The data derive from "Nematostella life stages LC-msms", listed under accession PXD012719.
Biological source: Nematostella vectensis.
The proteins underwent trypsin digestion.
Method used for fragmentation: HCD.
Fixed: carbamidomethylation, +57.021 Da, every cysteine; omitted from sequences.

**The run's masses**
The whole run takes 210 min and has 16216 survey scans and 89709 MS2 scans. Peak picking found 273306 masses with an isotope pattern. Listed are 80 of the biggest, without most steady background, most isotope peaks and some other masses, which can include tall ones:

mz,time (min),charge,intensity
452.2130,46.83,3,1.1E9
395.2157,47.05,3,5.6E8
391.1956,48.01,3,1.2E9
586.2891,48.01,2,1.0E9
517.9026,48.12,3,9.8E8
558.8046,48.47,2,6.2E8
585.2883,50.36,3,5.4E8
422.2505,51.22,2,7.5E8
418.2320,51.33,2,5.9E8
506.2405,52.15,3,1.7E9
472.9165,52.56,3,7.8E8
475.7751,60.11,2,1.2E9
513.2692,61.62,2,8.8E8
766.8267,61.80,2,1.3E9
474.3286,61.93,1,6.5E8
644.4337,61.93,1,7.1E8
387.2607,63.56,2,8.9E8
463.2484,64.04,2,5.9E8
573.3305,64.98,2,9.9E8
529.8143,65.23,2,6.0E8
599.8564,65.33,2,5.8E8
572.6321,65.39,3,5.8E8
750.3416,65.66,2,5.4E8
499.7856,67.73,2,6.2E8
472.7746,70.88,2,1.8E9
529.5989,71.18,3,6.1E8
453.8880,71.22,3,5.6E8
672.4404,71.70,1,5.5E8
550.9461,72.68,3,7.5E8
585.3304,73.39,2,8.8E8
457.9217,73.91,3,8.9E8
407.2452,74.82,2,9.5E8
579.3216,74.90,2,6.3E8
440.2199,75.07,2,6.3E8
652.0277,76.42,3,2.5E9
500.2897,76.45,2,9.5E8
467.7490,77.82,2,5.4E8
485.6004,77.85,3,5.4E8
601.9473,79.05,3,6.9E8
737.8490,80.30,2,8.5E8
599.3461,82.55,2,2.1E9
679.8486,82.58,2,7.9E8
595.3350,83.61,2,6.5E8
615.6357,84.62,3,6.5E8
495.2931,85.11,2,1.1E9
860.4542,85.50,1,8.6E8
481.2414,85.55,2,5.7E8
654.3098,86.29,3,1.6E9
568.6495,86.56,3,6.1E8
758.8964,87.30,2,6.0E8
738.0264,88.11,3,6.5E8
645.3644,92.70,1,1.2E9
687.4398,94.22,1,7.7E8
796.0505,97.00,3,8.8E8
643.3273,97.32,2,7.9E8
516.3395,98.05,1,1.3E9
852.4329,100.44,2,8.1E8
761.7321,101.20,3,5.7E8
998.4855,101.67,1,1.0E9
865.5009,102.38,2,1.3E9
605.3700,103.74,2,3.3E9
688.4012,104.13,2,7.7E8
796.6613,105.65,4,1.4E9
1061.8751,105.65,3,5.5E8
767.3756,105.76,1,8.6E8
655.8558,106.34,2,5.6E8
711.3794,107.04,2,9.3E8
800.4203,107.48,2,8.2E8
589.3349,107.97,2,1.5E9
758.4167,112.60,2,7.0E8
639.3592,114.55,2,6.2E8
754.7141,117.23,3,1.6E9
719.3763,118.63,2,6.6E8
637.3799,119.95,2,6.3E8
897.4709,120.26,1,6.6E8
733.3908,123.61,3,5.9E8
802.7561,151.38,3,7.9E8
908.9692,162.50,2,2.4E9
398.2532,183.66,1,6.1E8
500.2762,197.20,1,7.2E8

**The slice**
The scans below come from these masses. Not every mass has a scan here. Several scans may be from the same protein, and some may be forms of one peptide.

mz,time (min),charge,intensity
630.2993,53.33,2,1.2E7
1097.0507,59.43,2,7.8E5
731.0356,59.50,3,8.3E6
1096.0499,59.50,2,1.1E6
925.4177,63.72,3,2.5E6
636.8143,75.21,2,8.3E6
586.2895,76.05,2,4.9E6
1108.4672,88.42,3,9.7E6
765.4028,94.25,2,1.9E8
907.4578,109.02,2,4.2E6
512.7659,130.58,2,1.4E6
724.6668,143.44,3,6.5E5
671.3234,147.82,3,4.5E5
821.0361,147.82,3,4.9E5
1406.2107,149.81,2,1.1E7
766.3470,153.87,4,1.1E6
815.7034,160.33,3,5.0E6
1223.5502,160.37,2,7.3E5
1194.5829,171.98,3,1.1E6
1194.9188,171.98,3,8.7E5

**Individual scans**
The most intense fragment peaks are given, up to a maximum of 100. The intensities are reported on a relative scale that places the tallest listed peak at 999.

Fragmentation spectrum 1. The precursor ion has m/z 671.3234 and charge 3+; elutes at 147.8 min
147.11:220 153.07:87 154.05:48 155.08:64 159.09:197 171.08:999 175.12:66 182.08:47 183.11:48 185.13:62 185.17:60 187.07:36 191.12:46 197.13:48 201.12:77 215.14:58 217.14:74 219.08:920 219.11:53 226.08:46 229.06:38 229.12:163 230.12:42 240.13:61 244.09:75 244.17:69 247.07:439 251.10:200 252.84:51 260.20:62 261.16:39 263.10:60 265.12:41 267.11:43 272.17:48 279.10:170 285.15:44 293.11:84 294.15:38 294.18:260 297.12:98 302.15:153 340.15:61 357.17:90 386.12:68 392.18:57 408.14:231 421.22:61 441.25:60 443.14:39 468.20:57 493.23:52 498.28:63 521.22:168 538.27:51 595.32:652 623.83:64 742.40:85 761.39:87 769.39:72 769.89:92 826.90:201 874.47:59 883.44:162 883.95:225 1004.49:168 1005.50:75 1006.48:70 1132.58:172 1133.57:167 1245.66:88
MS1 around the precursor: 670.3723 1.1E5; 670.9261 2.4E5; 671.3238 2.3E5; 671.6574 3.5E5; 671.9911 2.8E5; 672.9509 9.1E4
Peptide call: DMIDYEIKDFFPGFFK
Assignment confidence: 99%
Source protein: glutathione transferase (NEMVEDRAFT_v1g226731, A7S182)
Fragment ions: 147.11 y1 | 219.08 a2 | 229.06 b2-H2O | 247.07 b2 | 294.18 y2 | 302.15 FPG internal | 392.18 IDY internal | 408.14 DYE internal | 441.25 y3 | 521.22 IDYE internal | 538.27 KDFF internal | 595.32 y5 | 742.40 y6 | 769.39 y12++ | 769.89 y12++ isotope | 826.90 y13++ | 883.44 y14++ | 883.95 y14++ isotope | 1004.49 y8 | 1006.48 parent++ | 1132.58 y9 | 1245.66 y10

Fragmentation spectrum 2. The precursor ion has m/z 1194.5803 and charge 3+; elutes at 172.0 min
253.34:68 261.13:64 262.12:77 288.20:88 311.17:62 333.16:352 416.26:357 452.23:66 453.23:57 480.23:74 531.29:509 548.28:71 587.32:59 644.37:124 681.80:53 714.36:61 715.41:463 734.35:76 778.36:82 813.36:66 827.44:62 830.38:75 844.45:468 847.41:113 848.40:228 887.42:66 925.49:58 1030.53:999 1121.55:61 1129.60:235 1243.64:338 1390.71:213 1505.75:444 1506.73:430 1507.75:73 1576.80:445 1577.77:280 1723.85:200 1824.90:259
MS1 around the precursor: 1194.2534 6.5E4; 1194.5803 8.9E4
Peptide call: FANFLGTNPYFAGQN[+0.9840]LTFADFNVWEALDQLR via the M+1 peak
Assignment confidence: 30%
Not ruled out: FANFLGTNPYFAGQNLTFADFNVWEALDQLR via the M+2 peak, 30%; FANFLGTN[+0.9840]PYFAGQNLTFADFNVWEALDQLR via the M+1 peak, 15%; FANFLGTNPYFAGQ[+0.9840]NLTFADFNVWEALDQLR via the M+1 peak, 10%
Either deamidation, or the instrument picked a heavier isotope.
Source protein: glutathione transferase (NEMVEDRAFT_v1g226731, A7S182)
Fragment ions (best match): 261.13 PY internal | 262.12 NF internal | 288.20 y2 | 333.16 b3 | 416.26 y3 | 452.23 a4 | 480.23 b4 | 531.29 y4 | 644.37 y5 | 715.41 y6 | 734.35 b7-NH3 | 827.44 y7-NH3 | 844.45 y7 | 847.41 b8-H2O | 848.40 b8-NH3 | 1030.53 y8 | 1121.55 y29+++ | 1129.60 y9 | 1243.64 y10 | 1390.71 y11 | 1505.75 y12 | 1576.80 y13 | 1723.85 y14 | 1824.90 y15

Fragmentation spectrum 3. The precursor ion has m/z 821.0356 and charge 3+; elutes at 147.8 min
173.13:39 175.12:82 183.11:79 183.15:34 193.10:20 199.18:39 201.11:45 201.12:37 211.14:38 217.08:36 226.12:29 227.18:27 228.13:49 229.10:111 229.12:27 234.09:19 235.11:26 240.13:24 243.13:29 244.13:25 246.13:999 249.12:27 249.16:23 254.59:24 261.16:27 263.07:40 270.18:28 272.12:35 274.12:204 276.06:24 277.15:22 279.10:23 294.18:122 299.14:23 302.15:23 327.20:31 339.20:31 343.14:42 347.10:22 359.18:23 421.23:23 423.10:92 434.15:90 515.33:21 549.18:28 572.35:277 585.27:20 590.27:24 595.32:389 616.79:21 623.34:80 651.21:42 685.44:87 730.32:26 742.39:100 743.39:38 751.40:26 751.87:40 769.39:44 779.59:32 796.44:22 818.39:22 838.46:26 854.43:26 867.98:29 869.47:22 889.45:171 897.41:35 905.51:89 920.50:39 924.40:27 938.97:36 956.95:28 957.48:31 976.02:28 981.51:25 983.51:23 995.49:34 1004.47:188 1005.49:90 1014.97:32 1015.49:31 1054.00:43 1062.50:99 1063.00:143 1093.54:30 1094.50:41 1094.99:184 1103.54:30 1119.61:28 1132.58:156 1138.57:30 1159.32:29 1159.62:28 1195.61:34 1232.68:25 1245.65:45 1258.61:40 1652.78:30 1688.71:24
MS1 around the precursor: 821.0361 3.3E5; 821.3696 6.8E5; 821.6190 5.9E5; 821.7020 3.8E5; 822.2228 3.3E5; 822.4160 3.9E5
Relative to scan 1, the neutral mass is about 449.14 Da heavier. The two peak together, so the shorter may have broken off the longer in the ion source. Shared peaks include scan 1's y2, y5, y6, y8, y9, y10 and y12++.
Peptide call: CLCDM[+15.9949]IDYEIKDFFPGFFK
Assignment confidence: 99%
Source protein: glutathione transferase (NEMVEDRAFT_v1g226731, A7S182)
Fragment ions: 201.12 ID-CO internal | 229.12 ID internal | 243.13 EI internal | 244.13 KD internal | 246.13 a2 | 263.07 DM[+15.9949] internal | 274.12 b2 | 276.06 CD internal | 277.15 y2-NH3 | 279.10 DY internal | 294.18 y2 | 302.15 FPG internal | 423.10 CDM[+15.9949] internal | 434.15 b3 | 549.18 b4 | 595.32 y5 | 623.34 y10++ | 742.39 y6 | 769.39 y12++ | 818.39 y13-NH3++ | 889.45 y7 | 956.95 y15++ | 1004.47 y8 | 1094.50 y17++ | 1132.58 y9 | 1245.65 y10 | 1652.78 y13

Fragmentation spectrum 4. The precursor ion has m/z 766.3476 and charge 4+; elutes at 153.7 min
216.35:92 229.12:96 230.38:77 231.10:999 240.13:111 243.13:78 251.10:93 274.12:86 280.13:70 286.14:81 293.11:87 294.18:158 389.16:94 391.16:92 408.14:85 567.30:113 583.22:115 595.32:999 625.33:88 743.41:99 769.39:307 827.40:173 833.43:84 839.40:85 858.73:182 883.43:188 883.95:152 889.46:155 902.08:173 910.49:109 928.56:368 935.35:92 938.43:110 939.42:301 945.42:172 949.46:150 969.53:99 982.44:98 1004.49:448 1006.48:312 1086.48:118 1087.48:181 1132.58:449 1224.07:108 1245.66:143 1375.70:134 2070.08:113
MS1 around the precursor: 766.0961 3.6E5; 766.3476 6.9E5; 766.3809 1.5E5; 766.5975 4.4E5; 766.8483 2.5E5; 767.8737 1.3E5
Peptide call: TEEEKCLCDMIDYEIKDFFPGFFK via the M+1 peak
Assignment confidence: 99%
Source protein: glutathione transferase (NEMVEDRAFT_v1g226731, A7S182)
Fragment ions: 229.12 ID internal | 231.10 b2 | 243.13 EI internal | 274.12 CL internal | 293.11 YE internal | 294.18 y2 | 389.16 b6++ | 408.14 DYE internal | 583.22 b9++ | 595.32 y5 | 769.39 y12++ | 883.43 y14++ | 889.46 y7 | 1004.49 y8 | 1006.48 y16++ | 1086.48 y17++ | 1132.58 y9 | 1245.66 y10

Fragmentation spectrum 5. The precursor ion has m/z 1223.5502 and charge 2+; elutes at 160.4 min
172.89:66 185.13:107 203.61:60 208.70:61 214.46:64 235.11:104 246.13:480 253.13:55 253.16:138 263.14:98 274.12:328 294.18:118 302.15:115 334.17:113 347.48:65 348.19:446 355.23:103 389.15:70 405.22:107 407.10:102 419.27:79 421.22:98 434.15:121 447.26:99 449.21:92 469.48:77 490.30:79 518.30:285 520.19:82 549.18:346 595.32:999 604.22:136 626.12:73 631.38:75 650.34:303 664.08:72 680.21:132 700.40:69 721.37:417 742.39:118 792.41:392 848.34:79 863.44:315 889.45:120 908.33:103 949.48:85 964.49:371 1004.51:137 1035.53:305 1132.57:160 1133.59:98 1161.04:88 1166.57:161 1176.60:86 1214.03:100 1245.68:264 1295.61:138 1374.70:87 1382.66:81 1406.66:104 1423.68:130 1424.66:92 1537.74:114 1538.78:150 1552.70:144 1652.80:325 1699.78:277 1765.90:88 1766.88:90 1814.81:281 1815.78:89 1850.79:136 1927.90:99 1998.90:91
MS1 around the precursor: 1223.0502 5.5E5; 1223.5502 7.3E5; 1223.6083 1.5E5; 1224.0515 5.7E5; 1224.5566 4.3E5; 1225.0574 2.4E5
Peptide call: CLCDMIDYEIKDFFPGFFK via the M+1 peak
Assignment confidence: 99%
Source protein: glutathione transferase (NEMVEDRAFT_v1g226731, A7S182)
Fragment ions: 246.13 a2 | 274.12 b2 | 294.18 y2 | 302.15 FPG internal | 389.15 LCD internal | 407.10 CDM internal | 434.15 b3 | 449.21 FFPG internal | 520.19 LCDM internal | 549.18 b4 | 595.32 y5 | 680.21 b5 | 742.39 y6 | 889.45 y7 | 908.33 b7 | 1132.57 y9 | 1214.03 parent-H2O++ | 1245.68 y10 | 1374.70 y11 | 1537.74 y12 | 1652.80 y13 | 1765.90 y14 | 1850.79 b14

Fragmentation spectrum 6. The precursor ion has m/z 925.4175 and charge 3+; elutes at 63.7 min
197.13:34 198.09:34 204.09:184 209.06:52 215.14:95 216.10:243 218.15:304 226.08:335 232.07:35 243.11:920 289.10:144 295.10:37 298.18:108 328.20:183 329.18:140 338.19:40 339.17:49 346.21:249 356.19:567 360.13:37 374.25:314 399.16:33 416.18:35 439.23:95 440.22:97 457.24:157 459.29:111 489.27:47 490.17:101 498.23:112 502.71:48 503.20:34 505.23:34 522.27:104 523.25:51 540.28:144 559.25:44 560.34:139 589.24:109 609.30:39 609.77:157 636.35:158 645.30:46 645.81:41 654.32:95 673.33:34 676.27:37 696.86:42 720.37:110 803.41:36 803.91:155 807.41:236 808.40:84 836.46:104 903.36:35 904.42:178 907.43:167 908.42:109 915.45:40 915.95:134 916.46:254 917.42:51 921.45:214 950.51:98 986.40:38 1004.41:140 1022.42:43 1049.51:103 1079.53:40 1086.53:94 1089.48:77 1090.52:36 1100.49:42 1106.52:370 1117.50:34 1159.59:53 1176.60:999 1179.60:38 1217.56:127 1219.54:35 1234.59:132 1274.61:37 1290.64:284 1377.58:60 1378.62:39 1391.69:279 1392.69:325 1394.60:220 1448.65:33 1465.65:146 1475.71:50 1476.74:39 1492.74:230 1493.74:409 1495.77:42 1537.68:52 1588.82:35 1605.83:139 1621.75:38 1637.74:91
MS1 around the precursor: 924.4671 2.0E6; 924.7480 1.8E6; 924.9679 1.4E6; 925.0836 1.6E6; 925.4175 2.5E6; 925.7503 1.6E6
Peptide call: NTNCVSSSATITAACQGQNSCTLQAK via the M+2 peak
Assignment confidence: 99%
Source protein: SUEL-type lectin domain-containing protein (NEMVEDRAFT_v1g174671, A7SV21)
Fragment ions: 198.09 b2-H2O | 216.10 b2 | 218.15 y2 | 328.20 y3-H2O | 329.18 y3-NH3 | 346.21 y3 | 360.13 ACQ internal | 459.29 y4 | 490.17 b4 | 560.34 y5 | 589.24 b5 | 676.27 b6 | 720.37 y6 | 807.41 y7 | 903.36 b9-H2O | 904.42 y8-NH3 | 921.45 y8 | 1004.41 b10-H2O | 1022.42 b10 | 1049.51 y9 | 1089.48 y10-NH3 | 1106.52 y10 | 1117.50 b11-H2O | 1217.56 y11-NH3 | 1219.54 b12-NH3 | 1234.59 y11 | 1377.58 y12-NH3 | 1378.62 b14 | 1394.60 y12 | 1465.65 y13 | 1637.74 y15

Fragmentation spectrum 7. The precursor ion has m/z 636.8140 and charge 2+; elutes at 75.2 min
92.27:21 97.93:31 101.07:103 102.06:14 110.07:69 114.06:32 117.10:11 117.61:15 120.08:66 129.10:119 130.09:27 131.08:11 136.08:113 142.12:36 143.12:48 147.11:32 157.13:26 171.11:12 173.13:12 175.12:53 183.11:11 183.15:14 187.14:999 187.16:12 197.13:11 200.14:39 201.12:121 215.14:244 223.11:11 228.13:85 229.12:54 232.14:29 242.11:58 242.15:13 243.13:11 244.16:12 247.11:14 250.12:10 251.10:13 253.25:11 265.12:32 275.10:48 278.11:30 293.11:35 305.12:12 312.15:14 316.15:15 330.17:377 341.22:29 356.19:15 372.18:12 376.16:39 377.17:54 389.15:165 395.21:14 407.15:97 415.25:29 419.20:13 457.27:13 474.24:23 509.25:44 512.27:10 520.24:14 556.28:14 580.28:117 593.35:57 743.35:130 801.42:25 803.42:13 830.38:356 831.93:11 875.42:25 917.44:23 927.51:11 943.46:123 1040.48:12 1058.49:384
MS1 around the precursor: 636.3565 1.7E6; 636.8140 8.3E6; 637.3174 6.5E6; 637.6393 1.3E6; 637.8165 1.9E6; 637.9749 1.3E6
Peptide call: TIDLSYANYGR
Assignment confidence: 50%
Not ruled out: TIDISYANYGR, 50%
The sequence fits with Ile and with Leu.
Source protein: SUEL-type lectin domain-containing protein (NEMVEDRAFT_v1g174671, A7SV21)
Fragment ions (best match): 136.08 imm(Y) | 173.13 LS-CO internal | 175.12 y1 | 183.11 LS-H2O internal | 187.14 a2 | 197.13 b2-H2O | 201.12 LS internal | 215.14 b2 | 223.11 SY-CO internal | 229.12 ID internal | 232.14 y2 | 250.12 NY-CO internal | 251.10 SY internal | 278.11 NY internal | 312.15 b3-H2O | 316.15 DLS internal | 330.17 b3 | 372.18 y6++ | 395.21 y3 | 509.25 y4 | 512.27 b5-H2O | 580.28 y5 | 743.35 y6 | 830.38 y7 | 943.46 y8 | 1040.48 y9-H2O | 1058.49 y9

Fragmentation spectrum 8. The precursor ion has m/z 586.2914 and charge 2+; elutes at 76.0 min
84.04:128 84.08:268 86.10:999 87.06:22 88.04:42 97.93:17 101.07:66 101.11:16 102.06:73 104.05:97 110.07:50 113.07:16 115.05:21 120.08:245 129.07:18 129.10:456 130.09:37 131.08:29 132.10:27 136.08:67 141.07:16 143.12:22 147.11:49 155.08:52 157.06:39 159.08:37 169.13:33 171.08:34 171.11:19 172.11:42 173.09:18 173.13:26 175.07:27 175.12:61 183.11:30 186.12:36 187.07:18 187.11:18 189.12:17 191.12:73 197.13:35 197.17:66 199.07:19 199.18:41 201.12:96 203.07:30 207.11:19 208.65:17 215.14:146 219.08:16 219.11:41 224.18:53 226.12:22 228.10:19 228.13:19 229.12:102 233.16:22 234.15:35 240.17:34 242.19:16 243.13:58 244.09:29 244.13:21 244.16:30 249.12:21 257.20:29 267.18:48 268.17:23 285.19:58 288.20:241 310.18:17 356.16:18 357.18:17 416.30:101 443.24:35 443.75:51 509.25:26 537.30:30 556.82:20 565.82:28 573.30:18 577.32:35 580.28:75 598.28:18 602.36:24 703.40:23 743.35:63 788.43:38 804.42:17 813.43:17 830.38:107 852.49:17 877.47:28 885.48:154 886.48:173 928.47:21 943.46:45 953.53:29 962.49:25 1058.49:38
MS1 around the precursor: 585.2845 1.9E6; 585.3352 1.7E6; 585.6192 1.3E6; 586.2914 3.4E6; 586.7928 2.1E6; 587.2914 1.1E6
Peptide call: IDLSYANYGR
Assignment confidence: 45%
Not ruled out: IDISYANYGR, 45%
The sequence fits with Ile and with Leu.
Source protein: SUEL-type lectin domain-containing protein (NEMVEDRAFT_v1g174671, A7SV21)
Fragment ions (best match): 86.10 imm(L/I) | 87.06 imm(N) | 88.04 imm(D) | 136.08 imm(Y) | 175.12 y1 | 201.12 a2 | 229.12 b2 | 509.25 y4 | 580.28 y5 | 743.35 y6 | 830.38 y7 | 943.46 y8 | 1058.49 y9

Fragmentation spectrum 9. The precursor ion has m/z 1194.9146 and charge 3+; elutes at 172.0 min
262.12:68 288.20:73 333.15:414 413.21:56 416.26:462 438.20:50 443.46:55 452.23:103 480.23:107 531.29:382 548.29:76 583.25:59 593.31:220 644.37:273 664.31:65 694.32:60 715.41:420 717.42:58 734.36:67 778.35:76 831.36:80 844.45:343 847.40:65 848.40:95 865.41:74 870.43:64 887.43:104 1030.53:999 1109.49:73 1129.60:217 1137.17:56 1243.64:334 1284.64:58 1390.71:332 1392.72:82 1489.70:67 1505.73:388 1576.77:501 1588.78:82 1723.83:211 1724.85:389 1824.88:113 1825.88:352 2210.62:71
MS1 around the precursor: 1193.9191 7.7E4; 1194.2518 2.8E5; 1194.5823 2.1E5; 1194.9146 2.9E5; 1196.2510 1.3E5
Peptide call: FANFLGTNPYFAGQN[+0.9840]LTFADFNVWEALDQLR via the M+2 peak
Assignment confidence: 45%
Not ruled out: FANFLGTNPYFAGQNLTFADFNVWEALDQLR via the M+3 peak, 30%; FANFLGTNPYFAGQ[+0.9840]NLTFADFNVWEALDQLR via the M+2 peak, 10%; another sequence or form, 15%
Either deamidation, or the instrument picked a heavier isotope.
Source protein: glutathione transferase (NEMVEDRAFT_v1g226731, A7S182)
Fragment ions (best match): 262.12 NF internal | 288.20 y2 | 333.15 b3 | 416.26 y3 | 452.23 a4 | 480.23 b4 | 531.29 y4 | 593.31 b5 | 644.37 y5 | 664.31 PYFAGQ internal | 715.41 y6 | 844.45 y7 | 847.40 b8-H2O | 848.40 b8-H2O isotope | 865.41 b8 | 1030.53 y8 | 1129.60 y9 | 1243.64 y10 | 1390.71 y11 | 1505.73 y12 | 1576.77 y13 | 1723.83 y14 | 1824.88 y15 | 1825.88 y15 isotope

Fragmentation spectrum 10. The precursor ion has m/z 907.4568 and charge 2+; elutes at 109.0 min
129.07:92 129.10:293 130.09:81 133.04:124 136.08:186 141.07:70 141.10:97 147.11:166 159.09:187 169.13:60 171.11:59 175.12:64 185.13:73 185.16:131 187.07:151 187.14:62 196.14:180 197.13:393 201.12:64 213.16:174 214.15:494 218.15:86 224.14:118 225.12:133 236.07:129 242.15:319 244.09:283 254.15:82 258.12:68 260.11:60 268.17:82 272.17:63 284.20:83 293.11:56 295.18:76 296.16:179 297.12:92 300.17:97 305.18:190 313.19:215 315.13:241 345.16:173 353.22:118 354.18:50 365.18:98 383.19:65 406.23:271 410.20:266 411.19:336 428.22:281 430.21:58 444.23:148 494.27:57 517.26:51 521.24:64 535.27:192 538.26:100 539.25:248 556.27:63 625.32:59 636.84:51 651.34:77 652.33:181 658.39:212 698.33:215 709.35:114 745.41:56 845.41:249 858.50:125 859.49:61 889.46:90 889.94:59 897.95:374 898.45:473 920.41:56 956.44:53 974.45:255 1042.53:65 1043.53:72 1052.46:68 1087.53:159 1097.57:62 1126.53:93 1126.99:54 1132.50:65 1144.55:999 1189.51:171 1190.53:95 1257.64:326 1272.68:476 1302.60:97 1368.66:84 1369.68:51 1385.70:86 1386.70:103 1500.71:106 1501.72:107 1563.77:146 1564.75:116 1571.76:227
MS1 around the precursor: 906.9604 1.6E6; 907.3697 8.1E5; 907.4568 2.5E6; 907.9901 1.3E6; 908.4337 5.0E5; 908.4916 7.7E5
Peptide call: QLADQLGLEFYETSAK via the M+1 peak
Assignment confidence: 99%
Source protein: Ras-related protein Rab-3 (NEMVEDRAFT_v1g191466, A7SMW8)
Fragment ions: 129.10 y1-H2O | 130.09 y1-NH3 | 136.08 imm(Y) | 147.11 y1 | 171.11 LG internal | 185.13 LA internal | 187.07 AD internal | 201.12 y2-NH3 | 214.15 a2 | 218.15 y2 | 224.14 b2-H2O | 225.12 b2-NH3 | 242.15 b2 | 244.09 DQ internal | 284.20 LGL internal | 293.11 YE internal | 295.18 b3-H2O | 296.16 b3-NH3 | 305.18 y3 | 313.19 b3 | 315.13 ADQ internal | 406.23 y4 | 410.20 b4-H2O | 411.19 b4-NH3 | 428.22 b4 | 517.26 y5-H2O | 535.27 y5 | 538.26 b5-H2O | 539.25 b5-NH3 | 556.27 b5 | 651.34 b6-H2O | 652.33 b6-NH3 | 698.33 y6 | 709.35 b7-NH3 | 845.41 y7 | 897.95 parent-H2O++ | 898.45 parent-NH3++ | 956.44 y8-H2O | 974.45 y8 | 1087.53 y9 | 1097.57 b10-H2O | 1144.55 y10 | 1257.64 y11 | 1368.66 y12-NH3 | 1385.70 y12 | 1386.70 y12 isotope | 1500.71 y13 | 1501.72 y13 isotope | 1571.76 y14

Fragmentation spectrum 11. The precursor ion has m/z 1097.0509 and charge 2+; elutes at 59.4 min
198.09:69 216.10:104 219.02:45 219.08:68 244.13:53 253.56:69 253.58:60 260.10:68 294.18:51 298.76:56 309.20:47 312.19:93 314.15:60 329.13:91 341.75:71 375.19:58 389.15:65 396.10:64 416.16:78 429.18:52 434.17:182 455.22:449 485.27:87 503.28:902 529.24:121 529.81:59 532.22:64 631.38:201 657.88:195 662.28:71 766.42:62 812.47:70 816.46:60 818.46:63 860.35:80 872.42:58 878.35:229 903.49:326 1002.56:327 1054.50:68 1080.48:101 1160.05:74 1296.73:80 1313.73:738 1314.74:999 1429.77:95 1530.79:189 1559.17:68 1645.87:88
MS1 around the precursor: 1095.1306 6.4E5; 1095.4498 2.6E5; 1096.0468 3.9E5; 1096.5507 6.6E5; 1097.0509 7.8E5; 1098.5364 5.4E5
Peptide call: MSQSLDTDPTIVSGQKPGTTK via the M+2 peak
Assignment confidence: 90%
Source protein: Ras-related protein Rab-3 (NEMVEDRAFT_v1g191466, A7SMW8)
Fragment ions: 198.09 SQ-H2O internal | 216.10 SQ internal | 219.08 b2 | 244.13 VSG internal | 294.18 PTI-H2O internal | 312.19 PTI internal | 329.13 b3-H2O | 416.16 b4-H2O | 434.17 b4 | 485.27 y5-H2O | 503.28 y5 | 529.24 b5-H2O | 631.38 y6 | 662.28 b6 | 816.46 y8 | 860.35 b8-H2O | 878.35 b8 | 903.49 y9 | 1002.56 y10 | 1313.73 y13 | 1314.74 y13 isotope

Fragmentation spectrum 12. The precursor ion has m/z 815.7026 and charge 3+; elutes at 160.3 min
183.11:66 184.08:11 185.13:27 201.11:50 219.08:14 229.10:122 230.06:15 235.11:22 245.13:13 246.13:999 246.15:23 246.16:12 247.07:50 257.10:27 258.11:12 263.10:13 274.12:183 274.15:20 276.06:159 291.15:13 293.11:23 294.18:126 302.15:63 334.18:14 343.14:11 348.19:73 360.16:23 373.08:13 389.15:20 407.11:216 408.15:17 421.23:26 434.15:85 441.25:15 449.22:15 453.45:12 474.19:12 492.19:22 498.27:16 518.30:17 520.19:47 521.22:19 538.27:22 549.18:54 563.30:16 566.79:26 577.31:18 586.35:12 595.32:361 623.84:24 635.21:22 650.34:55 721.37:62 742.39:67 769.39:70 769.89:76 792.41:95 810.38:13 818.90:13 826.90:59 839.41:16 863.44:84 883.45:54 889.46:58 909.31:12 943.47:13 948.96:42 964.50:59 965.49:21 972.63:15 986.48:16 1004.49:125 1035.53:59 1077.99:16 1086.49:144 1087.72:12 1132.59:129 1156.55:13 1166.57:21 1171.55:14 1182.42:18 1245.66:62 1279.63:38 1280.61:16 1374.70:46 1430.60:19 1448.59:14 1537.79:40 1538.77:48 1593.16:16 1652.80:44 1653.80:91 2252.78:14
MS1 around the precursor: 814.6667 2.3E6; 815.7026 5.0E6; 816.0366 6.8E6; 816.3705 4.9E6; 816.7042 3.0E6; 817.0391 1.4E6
Against scan 3, this peptide measures about 16.00 Da lighter. Shared peaks include scan 3's y5, y6, y7, y8, y9, y10, y12++ and y13. Shifted by that mass, divided by the ion's charge: scan 3's y15++ to 948.96, y17++ to 1086.49.
Peptide call: CLCDMIDYEIKDFFPGFFK
Assignment confidence: 99%
Source protein: glutathione transferase (NEMVEDRAFT_v1g226731, A7S182)
Fragment ions: 219.08 DM-CO internal | 235.11 DF-CO internal | 245.13 MI internal | 246.13 a2 | 247.07 DM internal | 263.10 DF internal | 274.12 b2 | 276.06 CD internal | 293.11 YE internal | 294.18 y2 | 302.15 FPG internal | 360.16 DMI internal | 407.11 CDM internal | 434.15 b3 | 441.25 y3 | 449.22 FFPG internal | 498.27 y4 | 520.19 LCDM internal | 521.22 IDYE internal | 538.27 KDFF internal | 549.18 b4 | 566.79 y9++ | 595.32 y5 | 742.39 y6 | 769.39 y12++ | 769.89 y12++ isotope | 826.90 y13++ | 883.45 y14++ | 889.46 y7 | 948.96 y15++ | 986.48 y8-H2O | 1004.49 y8 | 1077.99 y17-NH3++ | 1086.49 y17++ | 1132.59 y9 | 1182.42 b9-H2O | 1245.66 y10 | 1374.70 y11 | 1652.80 y13

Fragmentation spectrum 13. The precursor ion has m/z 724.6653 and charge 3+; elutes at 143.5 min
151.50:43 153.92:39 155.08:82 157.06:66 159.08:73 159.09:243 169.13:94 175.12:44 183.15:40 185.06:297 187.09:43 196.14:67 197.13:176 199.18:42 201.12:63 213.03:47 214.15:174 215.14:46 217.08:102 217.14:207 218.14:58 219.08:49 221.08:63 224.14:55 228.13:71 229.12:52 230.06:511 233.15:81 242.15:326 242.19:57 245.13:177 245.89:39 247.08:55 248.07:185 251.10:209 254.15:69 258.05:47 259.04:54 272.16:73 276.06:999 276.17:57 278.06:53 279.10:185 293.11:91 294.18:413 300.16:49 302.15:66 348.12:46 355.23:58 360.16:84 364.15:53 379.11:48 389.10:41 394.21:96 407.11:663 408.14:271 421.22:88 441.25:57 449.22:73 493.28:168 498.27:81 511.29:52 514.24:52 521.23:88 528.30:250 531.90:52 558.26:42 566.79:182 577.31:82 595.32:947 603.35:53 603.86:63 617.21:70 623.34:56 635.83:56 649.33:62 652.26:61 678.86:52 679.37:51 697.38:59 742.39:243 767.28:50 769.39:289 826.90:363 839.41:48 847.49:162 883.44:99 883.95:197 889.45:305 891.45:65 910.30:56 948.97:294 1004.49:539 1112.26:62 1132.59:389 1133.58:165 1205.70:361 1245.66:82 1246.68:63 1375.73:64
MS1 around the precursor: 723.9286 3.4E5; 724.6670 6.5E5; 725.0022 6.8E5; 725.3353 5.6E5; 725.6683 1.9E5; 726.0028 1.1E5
Relative to scan 1, the neutral mass is about 160.03 Da heavier. Recurring here: that scan's y5, y6, y8, y9, y10, y12++, y13++ and y14++. Shifted by that mass: that scan's b2 to 407.11 (b3 here).
Peptide call: CDMIDYEIKDFFPGFFK
Assignment confidence: 99%
Source protein: glutathione transferase (NEMVEDRAFT_v1g226731, A7S182)
Fragment ions: 155.08 PG internal | 201.12 ID-CO internal | 219.08 DM-CO internal | 229.12 ID internal | 242.19 IK internal | 245.13 FP internal | 247.08 DM internal | 248.07 a2 | 251.10 DY-CO internal | 258.05 b2-H2O | 276.06 b2 | 276.17 y2-H2O | 279.10 DY internal | 293.11 YE internal | 294.18 y2 | 302.15 FPG internal | 360.16 DMI internal | 379.11 a3 | 407.11 b3 | 408.14 DYE internal | 441.25 y3 | 449.22 FFPG internal | 498.27 y4 | 521.23 IDYE internal | 566.79 y9++ | 595.32 y5 | 617.21 b5-H2O | 623.34 y10++ | 678.86 y11-H2O++ | 742.39 y6 | 769.39 y12++ | 826.90 y13++ | 883.44 y14++ | 883.95 y14++ isotope | 948.97 y15++ | 1004.49 y8 | 1132.59 y9 | 1245.66 y10

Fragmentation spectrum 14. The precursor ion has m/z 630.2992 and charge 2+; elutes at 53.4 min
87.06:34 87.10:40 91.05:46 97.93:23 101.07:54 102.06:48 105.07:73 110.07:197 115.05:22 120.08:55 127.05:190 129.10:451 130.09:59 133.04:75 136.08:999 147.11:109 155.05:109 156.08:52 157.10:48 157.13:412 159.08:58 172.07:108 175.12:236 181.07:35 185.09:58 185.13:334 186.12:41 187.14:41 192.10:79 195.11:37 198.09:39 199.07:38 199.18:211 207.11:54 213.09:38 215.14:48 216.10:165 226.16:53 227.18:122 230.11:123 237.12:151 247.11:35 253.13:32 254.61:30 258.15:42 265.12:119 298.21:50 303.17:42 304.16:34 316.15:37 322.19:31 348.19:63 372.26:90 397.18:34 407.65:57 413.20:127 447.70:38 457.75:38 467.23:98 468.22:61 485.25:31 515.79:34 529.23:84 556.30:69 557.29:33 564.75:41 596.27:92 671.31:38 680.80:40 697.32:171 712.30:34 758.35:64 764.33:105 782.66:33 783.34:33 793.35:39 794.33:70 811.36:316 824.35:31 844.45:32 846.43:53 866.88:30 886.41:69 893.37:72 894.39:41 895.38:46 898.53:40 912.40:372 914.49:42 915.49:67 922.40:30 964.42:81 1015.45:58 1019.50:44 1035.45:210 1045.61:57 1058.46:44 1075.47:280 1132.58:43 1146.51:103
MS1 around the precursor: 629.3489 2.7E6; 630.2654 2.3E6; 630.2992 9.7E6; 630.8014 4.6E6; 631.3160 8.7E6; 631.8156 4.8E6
Peptide call: LAYTNTEYER
Assignment confidence: 99%
Source protein: glutathione transferase (NEMVEDRAFT_v1g226731, A7S182)
Fragment ions: 87.06 imm(N) | 102.06 imm(E) | 136.08 imm(Y) | 157.13 a2 | 175.12 y1 | 185.13 b2 | 198.09 TN-H2O internal | 216.10 TN internal | 237.12 YT-CO internal | 247.11 YT-H2O internal | 265.12 YT internal | 304.16 y2 | 348.19 b3 | 397.18 y6-H2O++ | 447.70 y7-H2O++ | 467.23 y3 | 529.23 y8-H2O++ | 564.75 y9-H2O++ | 596.27 y4 | 697.32 y5 | 793.35 y6-H2O | 794.33 y6-NH3 | 811.36 y6 | 894.39 y7-H2O | 895.38 y7-NH3 | 912.40 y7 | 1058.46 y8-NH3 | 1075.47 y8 | 1146.51 y9

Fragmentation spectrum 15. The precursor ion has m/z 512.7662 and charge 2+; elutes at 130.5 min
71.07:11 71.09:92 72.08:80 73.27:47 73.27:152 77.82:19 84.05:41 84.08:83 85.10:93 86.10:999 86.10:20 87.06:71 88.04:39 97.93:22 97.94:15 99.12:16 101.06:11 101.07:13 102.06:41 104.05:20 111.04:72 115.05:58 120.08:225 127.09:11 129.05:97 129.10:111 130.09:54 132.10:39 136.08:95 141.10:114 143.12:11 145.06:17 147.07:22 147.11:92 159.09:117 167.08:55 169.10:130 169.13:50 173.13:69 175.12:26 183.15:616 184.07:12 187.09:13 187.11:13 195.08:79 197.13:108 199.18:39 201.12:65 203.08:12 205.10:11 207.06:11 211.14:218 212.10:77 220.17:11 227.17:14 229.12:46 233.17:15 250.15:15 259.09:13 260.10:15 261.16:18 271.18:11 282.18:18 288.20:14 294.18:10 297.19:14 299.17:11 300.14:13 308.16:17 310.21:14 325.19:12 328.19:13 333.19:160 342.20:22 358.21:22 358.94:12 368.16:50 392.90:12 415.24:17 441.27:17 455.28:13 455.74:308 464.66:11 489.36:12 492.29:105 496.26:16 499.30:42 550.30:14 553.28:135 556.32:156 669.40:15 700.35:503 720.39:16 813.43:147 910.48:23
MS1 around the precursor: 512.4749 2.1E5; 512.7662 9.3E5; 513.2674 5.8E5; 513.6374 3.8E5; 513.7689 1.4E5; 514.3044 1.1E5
Peptide call: [+43.0058]-APIFGYWK
Assignment confidence: 85%
Not ruled out: another sequence or form, 15%
Source protein: glutathione transferase (NEMVEDRAFT_v1g226731, A7S182)
Fragment ions: 84.08 imm(K-NH3) | 86.10 imm(L/I) | 87.06 a1 | 115.05 b1 | 120.08 imm(F) | 129.10 y1-H2O | 130.09 y1-NH3 | 136.08 imm(Y) | 147.11 y1 | 159.09 imm(W) | 183.15 PI-CO internal | 205.10 FG internal | 211.14 PI internal | 212.10 b2 | 233.17 IF-CO internal | 261.16 IF internal | 297.19 a3 | 325.19 b3 | 333.19 y2 | 358.21 PIF internal | 368.16 FGY internal | 415.24 PIFG internal | 455.74 y7++ | 496.26 y3 | 553.28 y4 | 700.35 y5 | 813.43 y6 | 910.48 y7

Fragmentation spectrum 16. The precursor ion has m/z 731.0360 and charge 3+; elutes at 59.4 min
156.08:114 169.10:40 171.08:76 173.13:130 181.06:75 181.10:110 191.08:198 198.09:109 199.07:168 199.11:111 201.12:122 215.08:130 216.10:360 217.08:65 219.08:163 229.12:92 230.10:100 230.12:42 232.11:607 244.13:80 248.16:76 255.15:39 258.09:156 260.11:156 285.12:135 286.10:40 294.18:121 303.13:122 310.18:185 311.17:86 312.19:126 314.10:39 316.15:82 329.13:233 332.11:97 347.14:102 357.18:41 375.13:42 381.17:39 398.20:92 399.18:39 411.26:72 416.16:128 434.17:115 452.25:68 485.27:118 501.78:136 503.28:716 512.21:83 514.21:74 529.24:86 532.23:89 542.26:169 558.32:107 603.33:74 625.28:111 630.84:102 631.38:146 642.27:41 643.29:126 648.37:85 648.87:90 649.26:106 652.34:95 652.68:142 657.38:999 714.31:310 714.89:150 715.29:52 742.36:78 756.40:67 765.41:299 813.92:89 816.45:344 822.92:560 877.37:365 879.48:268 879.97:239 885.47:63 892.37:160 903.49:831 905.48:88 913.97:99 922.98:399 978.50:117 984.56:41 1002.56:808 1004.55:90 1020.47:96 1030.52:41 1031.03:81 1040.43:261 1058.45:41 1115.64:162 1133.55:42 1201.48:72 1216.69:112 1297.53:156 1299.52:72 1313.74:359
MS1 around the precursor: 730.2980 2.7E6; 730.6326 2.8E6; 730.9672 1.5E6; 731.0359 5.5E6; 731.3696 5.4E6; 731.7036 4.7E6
Peptide call: MSQSLDTDPTIVSGQKPGTTK
Assignment confidence: 99%
Source protein: Ras-related protein Rab-3 (NEMVEDRAFT_v1g191466, A7SMW8)
Fragment ions: 173.13 SL-CO internal | 181.10 PT-H2O internal | 191.08 a2 | 198.09 SQ-H2O internal | 199.07 DT-H2O internal | 199.11 PT internal | 201.12 SL internal | 216.10 SQ internal | 217.08 DT internal | 219.08 b2 | 229.12 LD internal | 244.13 VSG internal | 248.16 y2 | 285.12 SQS-H2O internal | 294.18 PTI-H2O internal | 303.13 SQS internal | 312.19 PTI internal | 314.10 DTD-H2O internal | 316.15 SLD internal | 329.13 b3-H2O | 332.11 DTD internal | 347.14 b3 | 357.18 PGTT internal | 411.26 PTIV internal | 416.16 b4-H2O | 434.17 b4 | 452.25 y9++ | 485.27 y5-H2O | 501.78 y10++ | 503.28 y5 | 529.24 b5-H2O | 558.32 y11++ | 631.38 y6 | 648.37 y13-H2O++ | 648.87 y13-NH3++ | 657.38 y13++ | 714.89 y14++ | 765.41 y15++ | 813.92 y16-H2O++ | 816.45 y8 | 822.92 y16++ | 885.47 y9-H2O | 903.49 y9 | 913.97 y18-H2O++ | 922.98 y18++ | 978.50 y19-NH3++ | 984.56 y10-H2O | 1002.56 y10 | 1058.45 b10-H2O | 1115.64 y11 | 1216.69 y12 | 1313.74 y13

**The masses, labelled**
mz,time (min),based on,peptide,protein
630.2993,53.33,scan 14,LAYTNTEYER,glutathione transferase (A7S182)
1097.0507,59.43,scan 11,MSQSLDTDPTIVSGQKPGTTK via the M+2 peak,Ras-related protein Rab-3 (A7SMW8)
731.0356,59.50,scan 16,MSQSLDTDPTIVSGQKPGTTK,Ras-related protein Rab-3 (A7SMW8)
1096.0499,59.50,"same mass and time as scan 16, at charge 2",MSQSLDTDPTIVSGQKPGTTK,Ras-related protein Rab-3 (A7SMW8)
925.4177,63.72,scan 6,NTNCVSSSATITAACQGQNSCTLQAK via the M+2 peak,SUEL-type lectin domain-containing protein (A7SV21)
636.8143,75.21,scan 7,TIDLSYANYGR (I or L uncertain),SUEL-type lectin domain-containing protein (A7SV21)
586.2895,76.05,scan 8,IDLSYANYGR (I or L uncertain),SUEL-type lectin domain-containing protein (A7SV21)
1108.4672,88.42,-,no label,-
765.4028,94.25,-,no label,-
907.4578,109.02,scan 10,QLADQLGLEFYETSAK via the M+1 peak,Ras-related protein Rab-3 (A7SMW8)
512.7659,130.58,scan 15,[+43.0058]-APIFGYWK,glutathione transferase (A7S182)
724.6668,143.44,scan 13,CDMIDYEIKDFFPGFFK,glutathione transferase (A7S182)
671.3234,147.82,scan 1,DMIDYEIKDFFPGFFK,glutathione transferase (A7S182)
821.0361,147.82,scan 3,CLCDM[+15.9949]IDYEIKDFFPGFFK,glutathione transferase (A7S182)
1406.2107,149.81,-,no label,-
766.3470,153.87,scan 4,TEEEKCLCDMIDYEIKDFFPGFFK via the M+1 peak,glutathione transferase (A7S182)
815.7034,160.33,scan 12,CLCDMIDYEIKDFFPGFFK,glutathione transferase (A7S182)
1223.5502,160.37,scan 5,CLCDMIDYEIKDFFPGFFK via the M+1 peak,glutathione transferase (A7S182)
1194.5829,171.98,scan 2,FANFLGTNPYFAGQN[+0.9840]LTFADFNVWEALDQLR via the M+1 peak (uncertain),glutathione transferase (A7S182)
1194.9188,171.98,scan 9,FANFLGTNPYFAGQN[+0.9840]LTFADFNVWEALDQLR via the M+2 peak (uncertain),glutathione transferase (A7S182)

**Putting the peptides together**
- Scans 1, 2, 3, 4, 5, 9, 12, 13, 14 and 15: 7 peptides of glutathione transferase (NEMVEDRAFT_v1g226731, A7S182). These scans cover residues 2-9, 21-30, 90-113 and 139-169 of its 227 residues.
- Scans 6, 7 and 8: 3 peptides of SUEL-type lectin domain-containing protein (NEMVEDRAFT_v1g174671, A7SV21). These scans cover residues 112-122 and 137-162 of its 184 residues.
- Scans 10, 11 and 16: 2 peptides of Ras-related protein Rab-3 (NEMVEDRAFT_v1g191466, A7SMW8). These scans cover residues 151-166 and 186-206 of its 221 residues.